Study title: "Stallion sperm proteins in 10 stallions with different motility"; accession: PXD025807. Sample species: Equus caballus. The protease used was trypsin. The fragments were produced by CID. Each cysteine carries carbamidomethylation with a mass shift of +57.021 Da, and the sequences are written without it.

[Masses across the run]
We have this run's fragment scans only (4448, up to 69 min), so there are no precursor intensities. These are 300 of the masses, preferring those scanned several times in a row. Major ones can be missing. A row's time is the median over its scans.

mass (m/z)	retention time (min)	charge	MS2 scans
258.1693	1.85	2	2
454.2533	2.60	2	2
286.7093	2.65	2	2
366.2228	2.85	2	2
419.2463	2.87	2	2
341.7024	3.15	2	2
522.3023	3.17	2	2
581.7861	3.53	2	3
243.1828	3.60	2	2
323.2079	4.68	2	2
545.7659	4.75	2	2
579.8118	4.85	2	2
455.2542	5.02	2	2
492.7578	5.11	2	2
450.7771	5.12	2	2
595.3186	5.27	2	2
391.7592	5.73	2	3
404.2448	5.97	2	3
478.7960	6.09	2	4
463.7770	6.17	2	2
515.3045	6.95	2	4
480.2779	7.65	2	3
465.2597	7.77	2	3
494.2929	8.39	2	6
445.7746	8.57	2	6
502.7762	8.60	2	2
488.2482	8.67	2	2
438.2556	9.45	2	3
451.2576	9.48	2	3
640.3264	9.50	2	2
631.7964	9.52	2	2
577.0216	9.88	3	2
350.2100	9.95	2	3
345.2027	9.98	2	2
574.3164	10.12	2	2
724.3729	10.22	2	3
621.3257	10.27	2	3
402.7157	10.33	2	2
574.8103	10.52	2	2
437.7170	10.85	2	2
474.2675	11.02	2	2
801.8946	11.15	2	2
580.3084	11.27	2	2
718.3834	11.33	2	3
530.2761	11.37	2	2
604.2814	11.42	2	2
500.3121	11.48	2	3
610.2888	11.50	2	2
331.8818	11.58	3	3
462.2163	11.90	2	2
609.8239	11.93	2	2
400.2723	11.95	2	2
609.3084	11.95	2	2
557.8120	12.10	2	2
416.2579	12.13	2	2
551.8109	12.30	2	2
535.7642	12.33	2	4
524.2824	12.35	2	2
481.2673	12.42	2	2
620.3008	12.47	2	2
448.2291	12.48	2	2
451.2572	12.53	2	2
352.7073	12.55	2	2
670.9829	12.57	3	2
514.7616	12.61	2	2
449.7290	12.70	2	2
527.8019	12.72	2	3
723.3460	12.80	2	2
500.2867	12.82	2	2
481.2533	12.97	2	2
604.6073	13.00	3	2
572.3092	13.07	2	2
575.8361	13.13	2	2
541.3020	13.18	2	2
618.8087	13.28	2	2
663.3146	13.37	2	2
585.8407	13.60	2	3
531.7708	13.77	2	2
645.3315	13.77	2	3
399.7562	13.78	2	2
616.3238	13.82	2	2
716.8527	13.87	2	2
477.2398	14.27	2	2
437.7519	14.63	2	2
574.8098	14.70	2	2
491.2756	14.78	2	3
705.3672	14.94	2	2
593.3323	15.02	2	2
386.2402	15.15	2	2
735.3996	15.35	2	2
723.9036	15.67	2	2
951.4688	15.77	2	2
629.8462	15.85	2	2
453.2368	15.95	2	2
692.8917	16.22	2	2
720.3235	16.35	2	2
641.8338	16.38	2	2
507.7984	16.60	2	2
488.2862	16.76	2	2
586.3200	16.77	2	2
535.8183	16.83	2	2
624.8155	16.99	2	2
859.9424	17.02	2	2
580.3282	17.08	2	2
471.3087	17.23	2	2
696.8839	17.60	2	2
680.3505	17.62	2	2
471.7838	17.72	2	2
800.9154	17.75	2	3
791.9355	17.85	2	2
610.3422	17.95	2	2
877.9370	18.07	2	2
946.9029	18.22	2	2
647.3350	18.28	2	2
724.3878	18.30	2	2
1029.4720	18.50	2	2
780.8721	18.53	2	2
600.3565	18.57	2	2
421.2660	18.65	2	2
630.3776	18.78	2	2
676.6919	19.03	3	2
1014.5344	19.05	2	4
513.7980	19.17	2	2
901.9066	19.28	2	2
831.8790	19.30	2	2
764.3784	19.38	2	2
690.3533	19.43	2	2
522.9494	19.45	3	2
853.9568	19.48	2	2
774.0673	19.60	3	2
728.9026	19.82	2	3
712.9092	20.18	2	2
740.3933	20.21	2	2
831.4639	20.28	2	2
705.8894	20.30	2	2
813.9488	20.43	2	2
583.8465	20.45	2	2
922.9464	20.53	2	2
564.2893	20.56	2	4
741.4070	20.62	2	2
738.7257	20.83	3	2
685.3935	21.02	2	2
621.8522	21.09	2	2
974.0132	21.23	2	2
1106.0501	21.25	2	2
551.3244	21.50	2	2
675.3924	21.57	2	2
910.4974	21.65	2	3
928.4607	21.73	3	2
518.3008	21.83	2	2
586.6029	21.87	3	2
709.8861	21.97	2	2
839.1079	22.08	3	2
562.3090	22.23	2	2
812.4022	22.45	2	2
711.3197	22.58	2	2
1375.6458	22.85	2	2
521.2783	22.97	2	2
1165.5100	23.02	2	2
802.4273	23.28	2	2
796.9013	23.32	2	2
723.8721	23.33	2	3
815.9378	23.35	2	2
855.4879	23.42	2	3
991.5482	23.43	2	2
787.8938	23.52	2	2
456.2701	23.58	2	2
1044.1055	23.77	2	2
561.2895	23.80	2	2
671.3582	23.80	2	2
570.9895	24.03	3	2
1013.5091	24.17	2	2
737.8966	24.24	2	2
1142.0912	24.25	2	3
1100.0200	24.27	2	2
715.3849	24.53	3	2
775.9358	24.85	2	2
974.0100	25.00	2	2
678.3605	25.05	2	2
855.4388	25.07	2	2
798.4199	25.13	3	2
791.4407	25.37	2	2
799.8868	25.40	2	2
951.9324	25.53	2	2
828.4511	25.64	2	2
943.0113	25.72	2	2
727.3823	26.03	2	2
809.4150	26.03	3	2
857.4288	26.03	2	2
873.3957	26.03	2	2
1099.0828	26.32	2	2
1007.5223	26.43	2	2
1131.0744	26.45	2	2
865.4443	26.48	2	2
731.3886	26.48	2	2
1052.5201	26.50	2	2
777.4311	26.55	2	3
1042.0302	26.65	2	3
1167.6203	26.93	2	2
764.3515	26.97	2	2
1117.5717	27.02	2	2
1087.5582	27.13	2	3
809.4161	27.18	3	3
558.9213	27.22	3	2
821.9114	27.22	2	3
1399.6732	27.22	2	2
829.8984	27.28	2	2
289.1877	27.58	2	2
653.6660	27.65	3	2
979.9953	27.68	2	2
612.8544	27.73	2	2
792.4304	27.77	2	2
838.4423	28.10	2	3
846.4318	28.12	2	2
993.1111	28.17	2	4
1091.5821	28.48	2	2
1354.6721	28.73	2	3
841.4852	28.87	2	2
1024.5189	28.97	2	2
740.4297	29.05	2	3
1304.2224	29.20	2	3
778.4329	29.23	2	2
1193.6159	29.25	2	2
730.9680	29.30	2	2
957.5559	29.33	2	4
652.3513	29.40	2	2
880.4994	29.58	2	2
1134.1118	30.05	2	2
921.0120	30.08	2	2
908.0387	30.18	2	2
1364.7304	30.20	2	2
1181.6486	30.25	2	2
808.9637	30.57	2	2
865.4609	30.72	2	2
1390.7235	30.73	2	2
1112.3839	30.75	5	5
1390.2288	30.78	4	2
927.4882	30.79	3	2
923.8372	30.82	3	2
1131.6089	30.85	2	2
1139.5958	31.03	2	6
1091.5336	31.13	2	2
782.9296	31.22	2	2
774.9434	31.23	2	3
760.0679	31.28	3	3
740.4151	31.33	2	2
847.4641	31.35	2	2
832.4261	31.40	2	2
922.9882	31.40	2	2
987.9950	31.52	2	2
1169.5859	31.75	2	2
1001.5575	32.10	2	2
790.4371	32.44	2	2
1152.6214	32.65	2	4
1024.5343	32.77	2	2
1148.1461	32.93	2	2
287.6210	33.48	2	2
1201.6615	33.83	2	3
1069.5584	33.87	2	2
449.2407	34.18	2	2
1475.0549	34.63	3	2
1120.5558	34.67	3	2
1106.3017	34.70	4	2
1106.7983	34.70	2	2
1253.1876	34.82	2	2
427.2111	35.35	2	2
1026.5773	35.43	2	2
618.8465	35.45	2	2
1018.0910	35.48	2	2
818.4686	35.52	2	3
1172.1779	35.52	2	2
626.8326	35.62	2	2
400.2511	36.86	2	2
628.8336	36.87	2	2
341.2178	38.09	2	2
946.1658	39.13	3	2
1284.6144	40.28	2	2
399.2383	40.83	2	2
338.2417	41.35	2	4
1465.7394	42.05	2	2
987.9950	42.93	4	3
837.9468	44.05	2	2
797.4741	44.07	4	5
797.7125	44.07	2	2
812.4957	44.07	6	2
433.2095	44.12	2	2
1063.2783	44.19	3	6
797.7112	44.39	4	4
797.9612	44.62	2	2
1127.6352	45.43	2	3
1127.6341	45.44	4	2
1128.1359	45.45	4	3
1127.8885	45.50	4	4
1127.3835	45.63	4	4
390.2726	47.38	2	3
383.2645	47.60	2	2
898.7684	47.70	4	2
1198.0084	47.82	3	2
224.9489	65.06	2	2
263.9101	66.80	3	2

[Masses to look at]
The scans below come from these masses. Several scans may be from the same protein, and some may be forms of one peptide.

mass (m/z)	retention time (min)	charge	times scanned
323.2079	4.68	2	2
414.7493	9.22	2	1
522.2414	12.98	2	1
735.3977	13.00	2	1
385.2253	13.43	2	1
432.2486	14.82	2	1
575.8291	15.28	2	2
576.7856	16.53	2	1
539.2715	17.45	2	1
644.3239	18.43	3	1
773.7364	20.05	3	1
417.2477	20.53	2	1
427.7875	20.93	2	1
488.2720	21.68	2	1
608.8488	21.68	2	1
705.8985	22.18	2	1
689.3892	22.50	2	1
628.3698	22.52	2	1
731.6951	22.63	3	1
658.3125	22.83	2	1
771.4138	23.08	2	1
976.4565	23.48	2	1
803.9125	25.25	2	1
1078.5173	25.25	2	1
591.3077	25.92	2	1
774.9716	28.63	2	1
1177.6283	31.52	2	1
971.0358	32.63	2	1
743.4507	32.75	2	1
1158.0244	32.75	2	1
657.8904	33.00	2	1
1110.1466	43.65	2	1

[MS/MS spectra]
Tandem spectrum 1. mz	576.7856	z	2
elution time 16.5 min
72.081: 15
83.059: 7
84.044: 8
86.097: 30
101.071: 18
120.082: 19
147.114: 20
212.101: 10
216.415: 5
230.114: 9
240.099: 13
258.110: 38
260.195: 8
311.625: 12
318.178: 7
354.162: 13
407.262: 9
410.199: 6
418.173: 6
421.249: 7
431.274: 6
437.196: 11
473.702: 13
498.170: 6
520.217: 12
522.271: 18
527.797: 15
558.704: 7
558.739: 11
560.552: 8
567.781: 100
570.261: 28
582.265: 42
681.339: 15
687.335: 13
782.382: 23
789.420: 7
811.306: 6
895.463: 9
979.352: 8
Matches:
1. QEITVFQCK [99%]
Labelled peaks: [(147.114, "y1"), (582.265, "y4"), (681.339, "y5"), (782.382, "y6"), (895.463, "y7"), (258.110, "b2"), (418.173, "y3-NH3"), (240.099, "b2-H2O"), (354.162, "b3-NH3"), (101.071, "a1"), (230.114, "a2"), (567.781, "prec-H2O(2+)"), (72.081, "Imm-V"), (84.044, "Imm-E-H2O"), (86.097, "Imm-L/I"), (120.082, "Imm-F")]

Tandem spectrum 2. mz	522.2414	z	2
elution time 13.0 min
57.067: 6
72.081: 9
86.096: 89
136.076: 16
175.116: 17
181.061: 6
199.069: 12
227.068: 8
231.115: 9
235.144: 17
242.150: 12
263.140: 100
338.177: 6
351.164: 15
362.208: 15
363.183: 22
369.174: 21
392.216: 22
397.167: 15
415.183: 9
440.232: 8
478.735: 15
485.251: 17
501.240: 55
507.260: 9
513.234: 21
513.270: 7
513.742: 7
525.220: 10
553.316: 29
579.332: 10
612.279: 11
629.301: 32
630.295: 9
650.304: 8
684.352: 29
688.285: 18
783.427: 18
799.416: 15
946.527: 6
Matches:
1. EDGLQYYR [99%]
Labelled peaks: [(175.116, "y1"), (338.177, "y2"), (501.240, "y3"), (629.301, "y4"), (799.416, "y6"), (415.183, "b4"), (612.279, "y4-NH3"), (363.183, "y5-NH3(2+)"), (227.068, "b2-H2O"), (397.167, "b4-H2O"), (525.220, "b5-H2O"), (688.285, "b6-H2O"), (513.234, "prec-H2O(2+)"), (242.150, "internal LQ"), (86.096, "Imm-L/I"), (136.076, "Imm-Y")]

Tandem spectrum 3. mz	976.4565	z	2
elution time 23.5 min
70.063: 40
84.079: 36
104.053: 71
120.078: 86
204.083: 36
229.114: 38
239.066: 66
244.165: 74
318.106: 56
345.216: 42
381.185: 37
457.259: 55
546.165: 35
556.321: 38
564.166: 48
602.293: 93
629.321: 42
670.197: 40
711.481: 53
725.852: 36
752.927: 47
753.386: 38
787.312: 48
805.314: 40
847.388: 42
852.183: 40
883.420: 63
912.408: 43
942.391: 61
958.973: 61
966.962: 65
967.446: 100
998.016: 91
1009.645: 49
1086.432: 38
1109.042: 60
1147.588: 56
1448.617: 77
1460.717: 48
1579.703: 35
Matches:
1. GEMMDLQHGSLFFNTPK [99%]
Labelled peaks: [(244.165, "y2"), (345.216, "y3"), (753.386, "y6"), (1147.588, "y10"), (883.420, "y15(2+)"), (318.106, "b3"), (805.314, "b7"), (942.391, "b8"), (1086.432, "b10"), (629.321, "y11-H2O(2+)"), (546.165, "b5-H2O"), (787.312, "b7-H2O"), (967.446, "prec-H2O(2+)"), (70.063, "Imm-P"), (84.079, "Imm-K-NH3"), (104.053, "Imm-M"), (120.078, "Imm-F")]

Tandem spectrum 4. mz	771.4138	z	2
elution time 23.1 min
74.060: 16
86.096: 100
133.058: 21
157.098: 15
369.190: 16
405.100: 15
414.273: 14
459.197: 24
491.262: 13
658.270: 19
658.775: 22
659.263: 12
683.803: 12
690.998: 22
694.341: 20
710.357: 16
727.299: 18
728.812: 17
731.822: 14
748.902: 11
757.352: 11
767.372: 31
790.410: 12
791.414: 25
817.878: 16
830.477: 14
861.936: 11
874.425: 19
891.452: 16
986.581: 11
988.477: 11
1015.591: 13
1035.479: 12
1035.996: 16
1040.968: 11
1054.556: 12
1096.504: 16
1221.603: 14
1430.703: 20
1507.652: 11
Matches:
1. NDGAAVLAAVSNIAQK [60%]
2. something else [40%]
Labelled peaks: [(830.477, "y8"), (694.341, "b8-H2O"), (86.096, "Imm-L/I")]

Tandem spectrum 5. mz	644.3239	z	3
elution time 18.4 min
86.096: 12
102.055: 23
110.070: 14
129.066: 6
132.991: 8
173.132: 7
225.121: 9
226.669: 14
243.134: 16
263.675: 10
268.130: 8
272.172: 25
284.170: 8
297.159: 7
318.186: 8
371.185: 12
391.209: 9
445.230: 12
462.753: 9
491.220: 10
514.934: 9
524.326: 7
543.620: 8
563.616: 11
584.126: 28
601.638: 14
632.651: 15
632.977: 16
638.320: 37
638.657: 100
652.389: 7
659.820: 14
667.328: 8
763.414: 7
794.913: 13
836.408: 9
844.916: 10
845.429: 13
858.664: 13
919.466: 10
Matches:
1. ELEQLEHAAEEQHLVR [90%]
Labelled peaks: [(524.326, "y4"), (652.389, "y5"), (659.820, "y11(2+)"), (844.916, "y14(2+)"), (563.616, "y14(3+)"), (243.134, "b2"), (318.186, "y5-NH3(2+)"), (763.414, "y6-H2O"), (836.408, "y14-NH3(2+)"), (225.121, "b2-H2O"), (102.055, "a1"), (638.320, "prec-H2O(3+)"), (638.657, "prec-NH3(3+)"), (86.096, "Imm-L/I"), (110.070, "Imm-H")]

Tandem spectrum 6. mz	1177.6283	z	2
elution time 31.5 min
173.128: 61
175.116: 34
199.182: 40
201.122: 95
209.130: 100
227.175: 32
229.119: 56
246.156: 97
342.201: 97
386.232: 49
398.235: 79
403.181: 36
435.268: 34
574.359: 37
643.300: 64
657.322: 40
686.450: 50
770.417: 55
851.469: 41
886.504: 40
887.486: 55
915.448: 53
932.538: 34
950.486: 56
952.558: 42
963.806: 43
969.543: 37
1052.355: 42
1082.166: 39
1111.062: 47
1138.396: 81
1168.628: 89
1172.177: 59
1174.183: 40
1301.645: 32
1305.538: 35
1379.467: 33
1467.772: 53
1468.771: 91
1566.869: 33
Matches:
1. DILMTLTVGELTDHELITIAR [90%]
Labelled peaks: [(175.116, "y1"), (246.156, "y2"), (686.450, "y6"), (952.558, "y8"), (1168.628, "y10"), (1467.772, "y13"), (1566.869, "y14"), (229.119, "b2"), (342.201, "b3"), (887.486, "b8"), (770.417, "b7-H2O"), (201.122, "a2"), (1468.771, "y13 M+1")]

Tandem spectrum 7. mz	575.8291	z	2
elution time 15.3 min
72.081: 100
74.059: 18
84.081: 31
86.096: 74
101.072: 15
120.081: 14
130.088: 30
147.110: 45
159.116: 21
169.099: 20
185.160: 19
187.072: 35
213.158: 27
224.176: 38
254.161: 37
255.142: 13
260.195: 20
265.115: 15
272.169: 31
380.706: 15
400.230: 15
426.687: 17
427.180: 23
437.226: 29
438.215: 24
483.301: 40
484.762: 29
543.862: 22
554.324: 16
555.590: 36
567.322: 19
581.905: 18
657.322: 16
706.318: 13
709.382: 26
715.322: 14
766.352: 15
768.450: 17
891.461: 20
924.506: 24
Matches:
1. RATTVFNTLK [60%]
2. something else [40%]
Labelled peaks: [(147.110, "y1"), (260.195, "y2"), (891.461, "b8"), (130.088, "y1-NH3"), (437.226, "b8-H2O(2+)"), (567.322, "prec-NH3(2+)"), (72.081, "Imm-V"), (74.059, "Imm-T"), (84.081, "Imm-K-NH3"), (86.096, "Imm-L/I"), (120.081, "Imm-F")]

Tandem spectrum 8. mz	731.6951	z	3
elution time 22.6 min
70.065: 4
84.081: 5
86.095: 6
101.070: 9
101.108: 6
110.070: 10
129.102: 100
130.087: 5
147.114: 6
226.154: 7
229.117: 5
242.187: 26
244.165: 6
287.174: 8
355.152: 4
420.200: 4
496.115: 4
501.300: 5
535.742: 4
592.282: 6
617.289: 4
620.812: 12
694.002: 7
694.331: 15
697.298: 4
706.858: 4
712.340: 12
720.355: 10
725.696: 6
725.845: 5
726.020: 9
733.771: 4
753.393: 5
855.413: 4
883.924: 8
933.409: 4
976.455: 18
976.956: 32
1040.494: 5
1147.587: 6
Relative to scan 3, the neutral mass is about 241.17 Da heavier. Recurring here: that scan's y2, y6 and y10.
Matches:
1. LKGEMMDLQHGSLFFNTPK [90%]
Labelled peaks: [(147.114, "y1"), (244.165, "y2"), (753.393, "y6"), (1147.587, "y10"), (976.455, "y17(2+)"), (1040.494, "y18(2+)"), (694.002, "y18(3+)"), (242.187, "b2"), (592.282, "b10(2+)"), (129.102, "y1-H2O"), (130.087, "y1-NH3"), (226.154, "y2-H2O"), (712.340, "b13-NH3(2+)"), (725.696, "prec-H2O(3+)"), (726.020, "prec-NH3(3+)"), (70.065, "Imm-P"), (84.081, "Imm-K-NH3"), (86.095, "Imm-L/I"), (101.070, "Imm-Q"), (101.108, "Imm-K"), (110.070, "Imm-H"), (694.331, "y18(3+) M+1"), (976.956, "y17(2+) M+1")]

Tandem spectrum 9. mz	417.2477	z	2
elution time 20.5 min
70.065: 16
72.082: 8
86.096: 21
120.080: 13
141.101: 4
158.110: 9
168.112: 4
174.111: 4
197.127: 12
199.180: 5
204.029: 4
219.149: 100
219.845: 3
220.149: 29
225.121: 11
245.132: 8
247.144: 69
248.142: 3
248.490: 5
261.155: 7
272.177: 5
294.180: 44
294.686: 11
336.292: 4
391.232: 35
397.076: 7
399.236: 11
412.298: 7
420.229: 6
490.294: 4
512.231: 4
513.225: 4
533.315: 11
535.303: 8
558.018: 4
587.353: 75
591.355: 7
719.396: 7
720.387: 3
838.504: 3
Matches:
1. FVPVPFK [90%]
Labelled peaks: [(294.180, "y2"), (391.232, "y3"), (490.294, "y4"), (587.353, "y5"), (247.144, "b2"), (219.149, "a2"), (197.127, "internal VP"), (70.065, "Imm-P"), (72.082, "Imm-V"), (120.080, "Imm-F")]

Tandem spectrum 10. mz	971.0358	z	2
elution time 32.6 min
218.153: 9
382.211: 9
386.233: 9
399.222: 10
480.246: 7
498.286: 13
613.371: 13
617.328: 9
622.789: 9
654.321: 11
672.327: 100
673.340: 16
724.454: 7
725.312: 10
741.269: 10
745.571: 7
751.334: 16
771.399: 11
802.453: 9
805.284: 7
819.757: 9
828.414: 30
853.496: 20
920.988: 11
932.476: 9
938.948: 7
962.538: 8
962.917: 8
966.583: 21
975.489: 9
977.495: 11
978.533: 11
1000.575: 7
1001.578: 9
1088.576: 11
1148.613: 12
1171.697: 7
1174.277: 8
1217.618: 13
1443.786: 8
Matches:
1. ADVIVIIELFGVPNDQAK [99%]
Labelled peaks: [(218.153, "y2"), (672.327, "y6"), (771.399, "y7"), (828.414, "y8"), (975.489, "y9"), (1088.576, "y10"), (1217.618, "y11"), (1443.786, "y13"), (399.222, "b4"), (498.286, "b5"), (724.454, "b7"), (853.496, "b8"), (966.583, "b9"), (654.321, "y6-H2O"), (962.538, "prec-NH3(2+)")]

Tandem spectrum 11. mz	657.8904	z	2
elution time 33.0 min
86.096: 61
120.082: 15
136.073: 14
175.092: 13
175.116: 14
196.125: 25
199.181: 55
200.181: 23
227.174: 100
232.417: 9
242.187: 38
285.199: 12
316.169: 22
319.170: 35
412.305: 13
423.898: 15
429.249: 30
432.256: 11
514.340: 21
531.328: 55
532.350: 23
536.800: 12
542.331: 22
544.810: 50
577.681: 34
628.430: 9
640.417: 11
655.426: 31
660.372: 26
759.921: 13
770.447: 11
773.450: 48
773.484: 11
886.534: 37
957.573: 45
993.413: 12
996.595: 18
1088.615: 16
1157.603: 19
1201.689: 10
Matches:
1. ILMALLEVLSGR [99%]
Labelled peaks: [(175.116, "y1"), (319.170, "y3"), (432.256, "y4"), (531.328, "y5"), (660.372, "y6"), (773.450, "y7"), (886.534, "y8"), (957.573, "y9"), (1088.615, "y10"), (544.810, "y10(2+)"), (1201.689, "y11"), (227.174, "b2"), (429.249, "b4"), (542.331, "b5"), (655.426, "b6"), (199.181, "a2"), (514.340, "a5"), (316.169, "internal LMA"), (86.096, "Imm-L/I")]

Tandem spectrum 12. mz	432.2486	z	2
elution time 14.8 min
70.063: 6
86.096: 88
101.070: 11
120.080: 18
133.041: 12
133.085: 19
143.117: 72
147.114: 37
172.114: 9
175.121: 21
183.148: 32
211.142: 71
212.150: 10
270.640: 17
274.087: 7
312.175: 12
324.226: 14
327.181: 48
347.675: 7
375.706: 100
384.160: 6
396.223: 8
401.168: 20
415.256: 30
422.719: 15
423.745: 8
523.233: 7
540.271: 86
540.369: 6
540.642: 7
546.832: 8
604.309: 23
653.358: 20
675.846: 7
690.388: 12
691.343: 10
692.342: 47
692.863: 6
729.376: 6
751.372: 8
Matches:
1. LPLPMHR [95%]
Labelled peaks: [(175.121, "y1"), (312.175, "y2"), (540.271, "y4"), (270.640, "y4(2+)"), (653.358, "y5"), (327.181, "y5(2+)"), (375.706, "y6(2+)"), (211.142, "b2"), (324.226, "b3"), (183.148, "a2"), (423.745, "prec-NH3(2+)"), (70.063, "Imm-P"), (86.096, "Imm-L/I")]

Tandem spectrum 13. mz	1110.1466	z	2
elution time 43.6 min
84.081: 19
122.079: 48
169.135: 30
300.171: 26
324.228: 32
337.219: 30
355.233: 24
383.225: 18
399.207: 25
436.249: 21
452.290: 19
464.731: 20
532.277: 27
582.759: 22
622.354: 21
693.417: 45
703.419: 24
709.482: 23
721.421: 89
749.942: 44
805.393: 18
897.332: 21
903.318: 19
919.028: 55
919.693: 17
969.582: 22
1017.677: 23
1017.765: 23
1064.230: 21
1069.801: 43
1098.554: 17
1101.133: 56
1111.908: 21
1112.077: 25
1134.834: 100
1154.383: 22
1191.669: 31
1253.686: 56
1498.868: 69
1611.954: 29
Matches:
1. VPSVPQLPPLLGMLLAGFTIR [60%]
2. something else [40%]
Labelled peaks: [(1191.669, "y11"), (1498.868, "y14"), (749.942, "y14(2+)"), (1611.954, "y15"), (919.028, "y17(2+)"), (383.225, "b4"), (721.421, "b7"), (703.419, "b7-H2O"), (169.135, "a2"), (355.233, "a4"), (1101.133, "prec-H2O(2+)"), (324.228, "internal PLL"), (436.249, "internal PQLP"), (622.354, "internal PSVPQL")]

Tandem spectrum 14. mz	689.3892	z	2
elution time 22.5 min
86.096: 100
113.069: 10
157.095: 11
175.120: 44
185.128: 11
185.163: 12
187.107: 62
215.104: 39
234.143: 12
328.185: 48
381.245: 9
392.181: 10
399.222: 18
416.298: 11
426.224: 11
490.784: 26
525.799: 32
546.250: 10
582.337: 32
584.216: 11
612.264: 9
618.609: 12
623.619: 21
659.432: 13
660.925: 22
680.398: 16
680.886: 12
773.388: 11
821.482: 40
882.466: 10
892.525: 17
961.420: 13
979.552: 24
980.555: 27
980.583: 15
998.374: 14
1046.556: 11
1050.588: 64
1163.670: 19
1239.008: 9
Matches:
1. KSDFEIELLKR [60%]
2. something else [40%]
Labelled peaks: [(175.120, "y1"), (416.298, "y3"), (680.398, "prec-H2O(2+)"), (680.886, "prec-NH3(2+)"), (86.096, "Imm-L/I")]

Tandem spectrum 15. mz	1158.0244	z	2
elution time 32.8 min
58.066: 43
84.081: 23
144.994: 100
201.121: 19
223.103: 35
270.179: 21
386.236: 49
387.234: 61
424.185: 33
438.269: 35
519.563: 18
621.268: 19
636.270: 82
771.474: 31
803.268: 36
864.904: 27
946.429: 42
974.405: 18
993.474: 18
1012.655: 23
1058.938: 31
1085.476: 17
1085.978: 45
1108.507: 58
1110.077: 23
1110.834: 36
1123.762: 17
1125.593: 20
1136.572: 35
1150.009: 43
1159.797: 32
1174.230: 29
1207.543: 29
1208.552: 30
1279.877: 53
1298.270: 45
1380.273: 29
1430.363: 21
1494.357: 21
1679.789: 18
Matches:
1. VVAVNDPFIDPEYMVYMFK plus a calcium ion in place of two protons (+37.947 Da), site not determined [40%]
2. something else [60%]
Labelled peaks: [(1207.543, "y9"), (1679.789, "y13"), (1058.938, "y17(2+)"), (270.179, "b3"), (636.270, "b6"), (993.474, "b9"), (1108.507, "b10"), (84.081, "Imm-K-NH3"), (1208.552, "y9 M+1")]

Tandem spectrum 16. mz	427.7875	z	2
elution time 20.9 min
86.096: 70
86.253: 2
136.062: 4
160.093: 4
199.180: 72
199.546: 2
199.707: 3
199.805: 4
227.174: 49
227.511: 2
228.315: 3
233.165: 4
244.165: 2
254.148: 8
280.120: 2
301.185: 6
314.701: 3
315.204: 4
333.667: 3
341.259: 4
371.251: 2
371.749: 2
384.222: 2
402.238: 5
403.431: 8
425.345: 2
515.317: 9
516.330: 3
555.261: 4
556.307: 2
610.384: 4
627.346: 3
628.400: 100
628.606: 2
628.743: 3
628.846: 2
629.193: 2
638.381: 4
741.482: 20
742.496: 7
Matches:
1. LLLLTGPK [99%]
Labelled peaks: [(244.165, "y2"), (301.185, "y3"), (402.238, "y4"), (515.317, "y5"), (628.400, "y6"), (314.701, "y6(2+)"), (741.482, "y7"), (371.251, "y7(2+)"), (227.174, "b2"), (384.222, "y4-H2O"), (610.384, "y6-H2O"), (199.180, "a2"), (86.096, "Imm-L/I")]

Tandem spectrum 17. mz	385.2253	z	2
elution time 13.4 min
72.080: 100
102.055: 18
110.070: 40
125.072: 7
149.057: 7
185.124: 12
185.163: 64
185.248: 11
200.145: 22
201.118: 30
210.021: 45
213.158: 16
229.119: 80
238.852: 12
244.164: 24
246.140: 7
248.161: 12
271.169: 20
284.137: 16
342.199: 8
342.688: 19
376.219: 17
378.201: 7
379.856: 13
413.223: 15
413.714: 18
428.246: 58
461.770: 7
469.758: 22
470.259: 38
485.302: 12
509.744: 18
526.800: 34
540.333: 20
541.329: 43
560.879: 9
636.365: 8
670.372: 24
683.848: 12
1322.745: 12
Matches:
1. VELPSPK [80%]
2. something else [20%]
Labelled peaks: [(244.164, "y2"), (428.246, "y4"), (541.329, "y5"), (271.169, "y5(2+)"), (670.372, "y6"), (229.119, "b2"), (342.199, "b3"), (376.219, "prec-H2O(2+)"), (72.080, "Imm-V"), (102.055, "Imm-E")]

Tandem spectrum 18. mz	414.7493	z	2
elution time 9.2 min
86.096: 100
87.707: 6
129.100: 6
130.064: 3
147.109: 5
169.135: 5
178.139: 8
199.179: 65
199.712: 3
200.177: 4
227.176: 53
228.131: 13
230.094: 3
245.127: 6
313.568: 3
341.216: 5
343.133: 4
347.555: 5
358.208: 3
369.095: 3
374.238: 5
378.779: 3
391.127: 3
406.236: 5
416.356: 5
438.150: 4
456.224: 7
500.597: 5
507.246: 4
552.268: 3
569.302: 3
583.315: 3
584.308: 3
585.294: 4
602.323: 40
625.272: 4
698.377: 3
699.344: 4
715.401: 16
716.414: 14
Matches:
1. LLNNNIK [98%]
Labelled peaks: [(374.238, "y3"), (602.323, "y5"), (715.401, "y6"), (358.208, "y6(2+)"), (227.176, "b2"), (341.216, "b3"), (569.302, "b5"), (129.100, "y1-H2O"), (585.294, "y5-NH3"), (698.377, "y6-NH3"), (552.268, "b5-NH3"), (199.179, "a2"), (406.236, "prec-NH3(2+)"), (228.131, "internal LN"), (343.133, "internal NNN"), (86.096, "Imm-L/I")]

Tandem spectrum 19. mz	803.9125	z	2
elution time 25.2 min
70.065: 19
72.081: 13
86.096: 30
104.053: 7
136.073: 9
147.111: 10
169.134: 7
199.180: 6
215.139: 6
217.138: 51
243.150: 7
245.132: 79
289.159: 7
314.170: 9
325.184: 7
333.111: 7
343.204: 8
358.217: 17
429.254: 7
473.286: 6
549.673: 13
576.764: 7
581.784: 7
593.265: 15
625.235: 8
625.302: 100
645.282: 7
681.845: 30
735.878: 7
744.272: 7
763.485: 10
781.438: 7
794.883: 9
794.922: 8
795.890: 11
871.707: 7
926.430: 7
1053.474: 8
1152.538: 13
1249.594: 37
Matches:
1. MILPVGAANFSEAMR [80%]
2. something else [20%]
Labelled peaks: [(593.265, "y5"), (1053.474, "y10"), (1152.538, "y11"), (1249.594, "y12"), (625.302, "y12(2+)"), (681.845, "y13(2+)"), (245.132, "b2"), (358.217, "b3"), (217.138, "a2"), (325.184, "internal PVGA"), (70.065, "Imm-P"), (72.081, "Imm-V"), (86.096, "Imm-L/I"), (104.053, "Imm-M")]

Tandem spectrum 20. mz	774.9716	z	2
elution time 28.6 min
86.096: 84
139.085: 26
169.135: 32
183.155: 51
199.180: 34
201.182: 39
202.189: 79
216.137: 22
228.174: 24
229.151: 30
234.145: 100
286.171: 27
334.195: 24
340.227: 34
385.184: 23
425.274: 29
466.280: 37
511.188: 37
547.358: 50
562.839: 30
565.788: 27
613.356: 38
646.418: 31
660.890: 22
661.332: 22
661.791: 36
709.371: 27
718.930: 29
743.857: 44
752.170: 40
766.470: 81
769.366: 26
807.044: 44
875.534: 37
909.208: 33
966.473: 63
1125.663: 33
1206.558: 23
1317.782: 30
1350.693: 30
Matches:
1. LPLTHDLLVSLLSK [90%]
Labelled peaks: [(234.145, "y2"), (646.418, "y6"), (562.839, "y10(2+)"), (613.356, "y11(2+)"), (425.274, "b4"), (216.137, "y2-H2O"), (660.890, "y12-H2O(2+)"), (766.470, "prec-NH3(2+)"), (86.096, "Imm-L/I")]

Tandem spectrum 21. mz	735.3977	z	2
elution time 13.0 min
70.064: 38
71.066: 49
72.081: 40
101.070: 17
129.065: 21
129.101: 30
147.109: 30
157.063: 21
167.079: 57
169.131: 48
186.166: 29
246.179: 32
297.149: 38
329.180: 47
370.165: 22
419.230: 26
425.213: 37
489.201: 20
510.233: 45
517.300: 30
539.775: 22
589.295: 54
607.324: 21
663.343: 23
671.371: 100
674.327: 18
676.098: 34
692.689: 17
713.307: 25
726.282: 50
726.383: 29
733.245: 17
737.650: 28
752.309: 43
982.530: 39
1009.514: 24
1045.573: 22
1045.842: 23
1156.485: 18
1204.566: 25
Matches:
1. GAPAQSCRPVLSVK [60%]
2. something else [40%]
Labelled peaks: [(147.109, "y1"), (246.179, "y2"), (1045.573, "y9"), (671.371, "y12(2+)"), (129.065, "b2"), (297.149, "b4"), (425.213, "b5"), (129.101, "y1-H2O"), (101.070, "a2"), (726.383, "prec-H2O(2+)"), (70.064, "Imm-P"), (72.081, "Imm-V")]

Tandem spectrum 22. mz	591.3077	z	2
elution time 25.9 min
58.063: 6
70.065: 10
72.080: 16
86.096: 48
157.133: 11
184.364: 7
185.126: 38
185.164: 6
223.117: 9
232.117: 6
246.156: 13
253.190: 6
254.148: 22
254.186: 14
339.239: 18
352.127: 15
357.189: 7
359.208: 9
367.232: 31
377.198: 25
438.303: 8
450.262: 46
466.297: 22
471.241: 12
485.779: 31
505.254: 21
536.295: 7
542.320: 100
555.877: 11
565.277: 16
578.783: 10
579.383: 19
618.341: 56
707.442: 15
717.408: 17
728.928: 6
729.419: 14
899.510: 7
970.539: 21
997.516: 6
Matches:
1. LAS(ph)LVIQMAR [99%]
Labelled peaks: [(246.156, "y2"), (377.198, "y3"), (505.254, "y4"), (618.341, "y5"), (717.408, "y6"), (359.208, "y6(2+)"), (185.126, "b2"), (352.127, "b3"), (899.510, "y8-H3PO4"), (450.262, "y8-H3PO4(2+)"), (485.779, "y9-H3PO4(2+)"), (254.148, "b3-H3PO4"), (367.232, "b4-H3PO4"), (466.297, "b5-H3PO4"), (579.383, "b6-H3PO4"), (707.442, "b7-H3PO4"), (157.133, "a2"), (542.320, "prec-H3PO4(2+)"), (72.080, "Imm-V"), (86.096, "Imm-L/I")]

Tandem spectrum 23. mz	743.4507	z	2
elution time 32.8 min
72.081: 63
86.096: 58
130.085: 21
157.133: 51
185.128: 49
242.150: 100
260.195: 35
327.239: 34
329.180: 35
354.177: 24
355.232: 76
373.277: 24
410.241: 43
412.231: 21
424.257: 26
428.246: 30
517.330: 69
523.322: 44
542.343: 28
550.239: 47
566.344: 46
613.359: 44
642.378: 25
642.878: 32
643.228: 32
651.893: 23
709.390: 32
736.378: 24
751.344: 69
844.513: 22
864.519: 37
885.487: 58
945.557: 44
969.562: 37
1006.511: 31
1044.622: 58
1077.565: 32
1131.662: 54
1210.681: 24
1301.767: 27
Matches:
1. IAKDLTTILTQLR [90%]
Labelled peaks: [(844.513, "y7"), (945.557, "y8"), (1301.767, "y11"), (185.128, "b2"), (428.246, "b4"), (642.378, "b6"), (613.359, "y5-NH3"), (642.878, "y11-NH3(2+)"), (410.241, "b4-H2O"), (523.322, "b5-H2O"), (157.133, "a2"), (86.096, "Imm-L/I")]

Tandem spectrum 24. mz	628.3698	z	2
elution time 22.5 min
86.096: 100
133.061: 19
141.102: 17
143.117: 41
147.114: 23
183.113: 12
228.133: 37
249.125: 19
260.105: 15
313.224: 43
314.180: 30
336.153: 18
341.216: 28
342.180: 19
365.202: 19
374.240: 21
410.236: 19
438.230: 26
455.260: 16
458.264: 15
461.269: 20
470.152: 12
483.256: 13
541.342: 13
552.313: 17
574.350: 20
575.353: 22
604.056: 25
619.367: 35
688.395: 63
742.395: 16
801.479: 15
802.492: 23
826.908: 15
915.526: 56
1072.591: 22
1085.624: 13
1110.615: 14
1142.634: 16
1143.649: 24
Matches:
1. LGGLNINISNIK [75%]
2. something else [25%]
Labelled peaks: [(147.114, "y1"), (374.240, "y3"), (461.269, "y4"), (574.350, "y5"), (688.395, "y6"), (801.479, "y7"), (915.526, "y8"), (458.264, "y8(2+)"), (1085.624, "y10"), (1142.634, "y11"), (228.133, "b3"), (341.216, "b4"), (455.260, "b5"), (438.230, "b5-NH3"), (143.117, "a2"), (313.224, "a4"), (619.367, "prec-H2O(2+)"), (86.096, "Imm-L/I")]

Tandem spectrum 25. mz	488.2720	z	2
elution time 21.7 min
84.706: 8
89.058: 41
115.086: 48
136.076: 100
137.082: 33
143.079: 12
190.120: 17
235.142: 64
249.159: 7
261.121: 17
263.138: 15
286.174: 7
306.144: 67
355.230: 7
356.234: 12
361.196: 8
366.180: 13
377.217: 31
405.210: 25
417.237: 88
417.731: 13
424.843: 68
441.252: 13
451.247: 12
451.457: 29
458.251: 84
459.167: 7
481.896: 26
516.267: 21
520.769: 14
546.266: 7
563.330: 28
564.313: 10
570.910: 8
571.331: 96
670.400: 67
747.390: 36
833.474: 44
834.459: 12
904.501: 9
Matches:
1. AAYVLPWR [99%]
Labelled peaks: [(361.196, "y2"), (458.251, "y3"), (571.331, "y4"), (286.174, "y4(2+)"), (670.400, "y5"), (833.474, "y6"), (417.237, "y6(2+)"), (904.501, "y7"), (143.079, "b2"), (306.144, "b3"), (405.210, "b4"), (115.086, "a2"), (377.217, "a4"), (235.142, "internal YV-CO"), (263.138, "internal YV"), (136.076, "Imm-Y")]

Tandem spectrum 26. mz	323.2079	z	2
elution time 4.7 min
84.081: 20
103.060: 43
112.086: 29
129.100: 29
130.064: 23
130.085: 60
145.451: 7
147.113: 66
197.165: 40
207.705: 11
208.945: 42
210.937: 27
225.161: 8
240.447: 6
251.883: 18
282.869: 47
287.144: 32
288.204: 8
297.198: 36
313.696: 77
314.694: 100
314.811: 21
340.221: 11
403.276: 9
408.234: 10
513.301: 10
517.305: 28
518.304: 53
Matches: not identified

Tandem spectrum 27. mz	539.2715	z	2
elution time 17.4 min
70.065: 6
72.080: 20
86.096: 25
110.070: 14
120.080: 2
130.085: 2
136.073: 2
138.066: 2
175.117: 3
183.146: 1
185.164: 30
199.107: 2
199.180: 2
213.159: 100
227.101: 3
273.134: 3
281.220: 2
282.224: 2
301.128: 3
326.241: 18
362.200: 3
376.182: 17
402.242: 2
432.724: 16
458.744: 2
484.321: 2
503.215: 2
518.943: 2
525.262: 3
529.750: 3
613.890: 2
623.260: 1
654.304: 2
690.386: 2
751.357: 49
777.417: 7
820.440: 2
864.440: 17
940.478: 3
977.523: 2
Matches:
1. HYLFDVQR [90%]
Labelled peaks: [(175.117, "y1"), (402.242, "y3"), (777.417, "y6"), (940.478, "y7"), (301.128, "b2"), (273.134, "a2"), (376.182, "internal LFD"), (72.080, "Imm-V"), (86.096, "Imm-L/I"), (110.070, "Imm-H"), (120.080, "Imm-F"), (136.073, "Imm-Y")]

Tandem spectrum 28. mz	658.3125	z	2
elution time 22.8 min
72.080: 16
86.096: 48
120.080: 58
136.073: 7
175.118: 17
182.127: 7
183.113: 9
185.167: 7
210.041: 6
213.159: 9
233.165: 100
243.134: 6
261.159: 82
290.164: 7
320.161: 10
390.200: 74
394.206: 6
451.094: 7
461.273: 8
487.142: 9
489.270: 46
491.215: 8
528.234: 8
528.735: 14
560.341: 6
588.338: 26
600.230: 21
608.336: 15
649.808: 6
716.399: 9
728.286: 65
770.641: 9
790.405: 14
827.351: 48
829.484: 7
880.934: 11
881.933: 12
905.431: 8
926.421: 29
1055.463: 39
Matches: unidentified

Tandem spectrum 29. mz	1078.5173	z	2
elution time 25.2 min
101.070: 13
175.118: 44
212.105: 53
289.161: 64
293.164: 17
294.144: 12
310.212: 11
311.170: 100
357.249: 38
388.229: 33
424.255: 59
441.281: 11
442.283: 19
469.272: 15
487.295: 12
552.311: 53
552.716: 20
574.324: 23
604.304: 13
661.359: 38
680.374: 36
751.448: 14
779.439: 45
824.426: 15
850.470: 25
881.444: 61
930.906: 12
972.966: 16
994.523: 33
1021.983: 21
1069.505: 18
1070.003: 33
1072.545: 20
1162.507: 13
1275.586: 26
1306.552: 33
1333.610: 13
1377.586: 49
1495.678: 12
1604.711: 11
Matches:
1. LQTVEAMDEGDYFEGIPLK selected as M+1 [35%]
2. QNVAVNEFCGRCHQPLAR [10%]
3. something else [55%]
Labelled peaks for the first candidate: [(357.249, "y3"), (1495.678, "y13-H2O"), (424.255, "b4-H2O"), (1069.505, "prec-NH3(2+)"), (101.070, "Imm-Q"), (1070.003, "prec-NH3(2+) M+1")]

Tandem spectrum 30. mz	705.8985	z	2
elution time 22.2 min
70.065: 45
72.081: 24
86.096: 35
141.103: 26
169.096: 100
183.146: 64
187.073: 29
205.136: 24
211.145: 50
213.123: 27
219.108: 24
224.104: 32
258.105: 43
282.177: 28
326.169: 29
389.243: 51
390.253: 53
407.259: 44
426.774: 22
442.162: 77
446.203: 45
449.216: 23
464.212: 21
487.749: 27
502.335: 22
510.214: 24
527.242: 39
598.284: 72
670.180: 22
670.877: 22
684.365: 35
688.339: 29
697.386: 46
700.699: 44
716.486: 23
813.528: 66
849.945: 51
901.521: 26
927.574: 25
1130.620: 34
Matches:
1. APIDSNPITLTIR [99%]
Labelled peaks: [(389.243, "y3"), (502.335, "y4"), (813.528, "y7"), (407.259, "y7(2+)"), (927.574, "y8"), (169.096, "b2"), (282.177, "b3"), (598.284, "b6"), (141.103, "a2"), (697.386, "prec-NH3(2+)"), (326.169, "internal PID"), (527.242, "internal PIDSN"), (70.065, "Imm-P"), (86.096, "Imm-L/I")]

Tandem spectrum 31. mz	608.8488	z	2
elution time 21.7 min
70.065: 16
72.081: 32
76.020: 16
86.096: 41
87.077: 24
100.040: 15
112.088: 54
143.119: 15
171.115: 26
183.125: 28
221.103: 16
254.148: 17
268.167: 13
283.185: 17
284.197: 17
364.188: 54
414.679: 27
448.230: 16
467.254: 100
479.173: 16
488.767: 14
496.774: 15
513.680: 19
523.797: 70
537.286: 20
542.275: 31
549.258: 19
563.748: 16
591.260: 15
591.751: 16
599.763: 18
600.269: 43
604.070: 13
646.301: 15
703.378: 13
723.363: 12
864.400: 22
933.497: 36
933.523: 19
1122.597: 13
Matches:
1. VALPLWPAHGR [90%]
Labelled peaks: [(537.286, "y5"), (723.363, "y6"), (933.497, "y8"), (467.254, "y8(2+)"), (523.797, "y9(2+)"), (171.115, "b2"), (284.197, "b3"), (143.119, "a2"), (70.065, "Imm-P"), (72.081, "Imm-V"), (86.096, "Imm-L/I")]

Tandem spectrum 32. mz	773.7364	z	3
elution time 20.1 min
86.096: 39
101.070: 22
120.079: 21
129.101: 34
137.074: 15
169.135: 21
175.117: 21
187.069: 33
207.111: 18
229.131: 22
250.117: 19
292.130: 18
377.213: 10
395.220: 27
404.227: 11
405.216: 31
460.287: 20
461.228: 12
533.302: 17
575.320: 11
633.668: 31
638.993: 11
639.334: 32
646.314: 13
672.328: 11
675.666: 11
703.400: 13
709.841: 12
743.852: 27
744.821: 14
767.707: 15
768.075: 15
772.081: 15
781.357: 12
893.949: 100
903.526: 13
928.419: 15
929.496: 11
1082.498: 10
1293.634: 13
Matches:
1. YAGLKPGELPTCESLKDTIAR [99%]
Labelled peaks: [(175.117, "y1"), (460.287, "y4"), (575.320, "y5"), (703.400, "y6"), (903.526, "y8"), (1293.634, "y11"), (893.949, "y16(2+)"), (292.130, "b3"), (405.216, "b4"), (533.302, "b5"), (929.496, "b9"), (229.131, "y2-NH3"), (743.852, "b14-NH3(2+)"), (207.111, "a2"), (377.213, "a4"), (768.075, "prec-NH3(3+)"), (187.069, "internal GE"), (86.096, "Imm-L/I")]

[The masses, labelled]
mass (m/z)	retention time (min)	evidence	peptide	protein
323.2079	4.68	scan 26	not assigned	-
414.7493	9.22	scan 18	LLNNNIK	SPESP1
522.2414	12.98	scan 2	EDGLQYYR	PDHA2
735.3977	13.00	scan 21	GAPAQSCRPVLSVK (uncertain)	SAXO1, if the peptide is right
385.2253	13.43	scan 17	VELPSPK (uncertain)	ENKUR, if the peptide is right
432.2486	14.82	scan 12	LPLPMHR	CCDC105
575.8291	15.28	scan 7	RATTVFNTLK (uncertain)	SPESP1, if the peptide is right
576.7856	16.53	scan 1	QEITVFQCK	GAPDHS
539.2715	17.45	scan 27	HYLFDVQR	ATP5PB
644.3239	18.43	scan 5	ELEQLEHAAEEQHLVR	FSIP2
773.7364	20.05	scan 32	YAGLKPGELPTCESLKDTIAR	PGAM2
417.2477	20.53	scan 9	FVPVPFK	BPI fold-containing family A member 1 (F7AX88)
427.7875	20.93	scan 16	LLLLTGPK	ZAN
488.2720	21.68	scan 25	AAYVLPWR	CCDC105
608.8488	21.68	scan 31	VALPLWPAHGR	ZAN
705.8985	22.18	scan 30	APIDSNPITLTIR	PLCZ1
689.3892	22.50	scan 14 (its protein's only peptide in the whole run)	KSDFEIELLKR (uncertain)	FAM107B, if the peptide is right (rests on one peptide)
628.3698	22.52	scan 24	LGGLNINISNIK (uncertain)	-
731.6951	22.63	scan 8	LKGEMMDLQHGSLFFNTPK	LDHC
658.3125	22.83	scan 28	not assigned	-
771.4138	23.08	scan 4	NDGAAVLAAVSNIAQK (uncertain)	NDUFS1, if the peptide is right
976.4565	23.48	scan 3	GEMMDLQHGSLFFNTPK	LDHC
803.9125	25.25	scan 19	MILPVGAANFSEAMR (uncertain)	ENO1, if the peptide is right
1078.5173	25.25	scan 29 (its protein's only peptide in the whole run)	LQTVEAMDEGDYFEGIPLK selected as M+1 (only a guess)	CLMN, if the peptide is right (rests on one peptide)
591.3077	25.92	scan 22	LAS(ph)LVIQMAR	AKAP4
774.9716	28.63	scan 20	LPLTHDLLVSLLSK	EFHC2
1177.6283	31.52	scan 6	DILMTLTVGELTDHELITIAR	EFHC2
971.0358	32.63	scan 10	ADVIVIIELFGVPNDQAK	PLCZ1
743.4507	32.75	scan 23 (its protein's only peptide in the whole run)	IAKDLTTILTQLR	SYNE1 (rests on one peptide)
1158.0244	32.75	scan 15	VVAVNDPFIDPEYMVYMFK plus a calcium ion in place of two protons (+37.947 Da), site not determined (only a guess)	GAPDHS, if the peptide is right
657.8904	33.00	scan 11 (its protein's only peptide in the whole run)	ILMALLEVLSGR	CLMN (rests on one peptide)
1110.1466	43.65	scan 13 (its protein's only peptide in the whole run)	VPSVPQLPPLLGMLLAGFTIR (uncertain)	SLC9B1, if the peptide is right (rests on one peptide)

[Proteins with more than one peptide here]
- Scans 3 and 8: 2 peptides of L-lactate dehydrogenase (LDHC, A0A5F5PIH4). These scans cover residues 58-76 of its 332 residues.
- Scans 6 and 20: 2 peptides of EF-hand domain-containing family member C2 (EFHC2, A0A3Q2IC36). These scans cover residues 618-638 and 701-714 of its 782 residues.
- Scans 10 and 30: 2 peptides of Phosphoinositide phospholipase C (PLCZ1, A0A0B4KE72). These scans cover residues 504-516 and 534-551 of its 638 residues.
- Scans 12 and 25: 2 peptides of Coiled-coil domain containing 105 (CCDC105, A0A3Q2HKU9). These scans cover residues 65-72 and 109-115 of its 549 residues.
- Scans 16 and 31: 2 peptides of Zonadhesin (ZAN, A0A9L0S0J2). These scans cover residues 171-178 and 1383-1393 of its 2592 residues.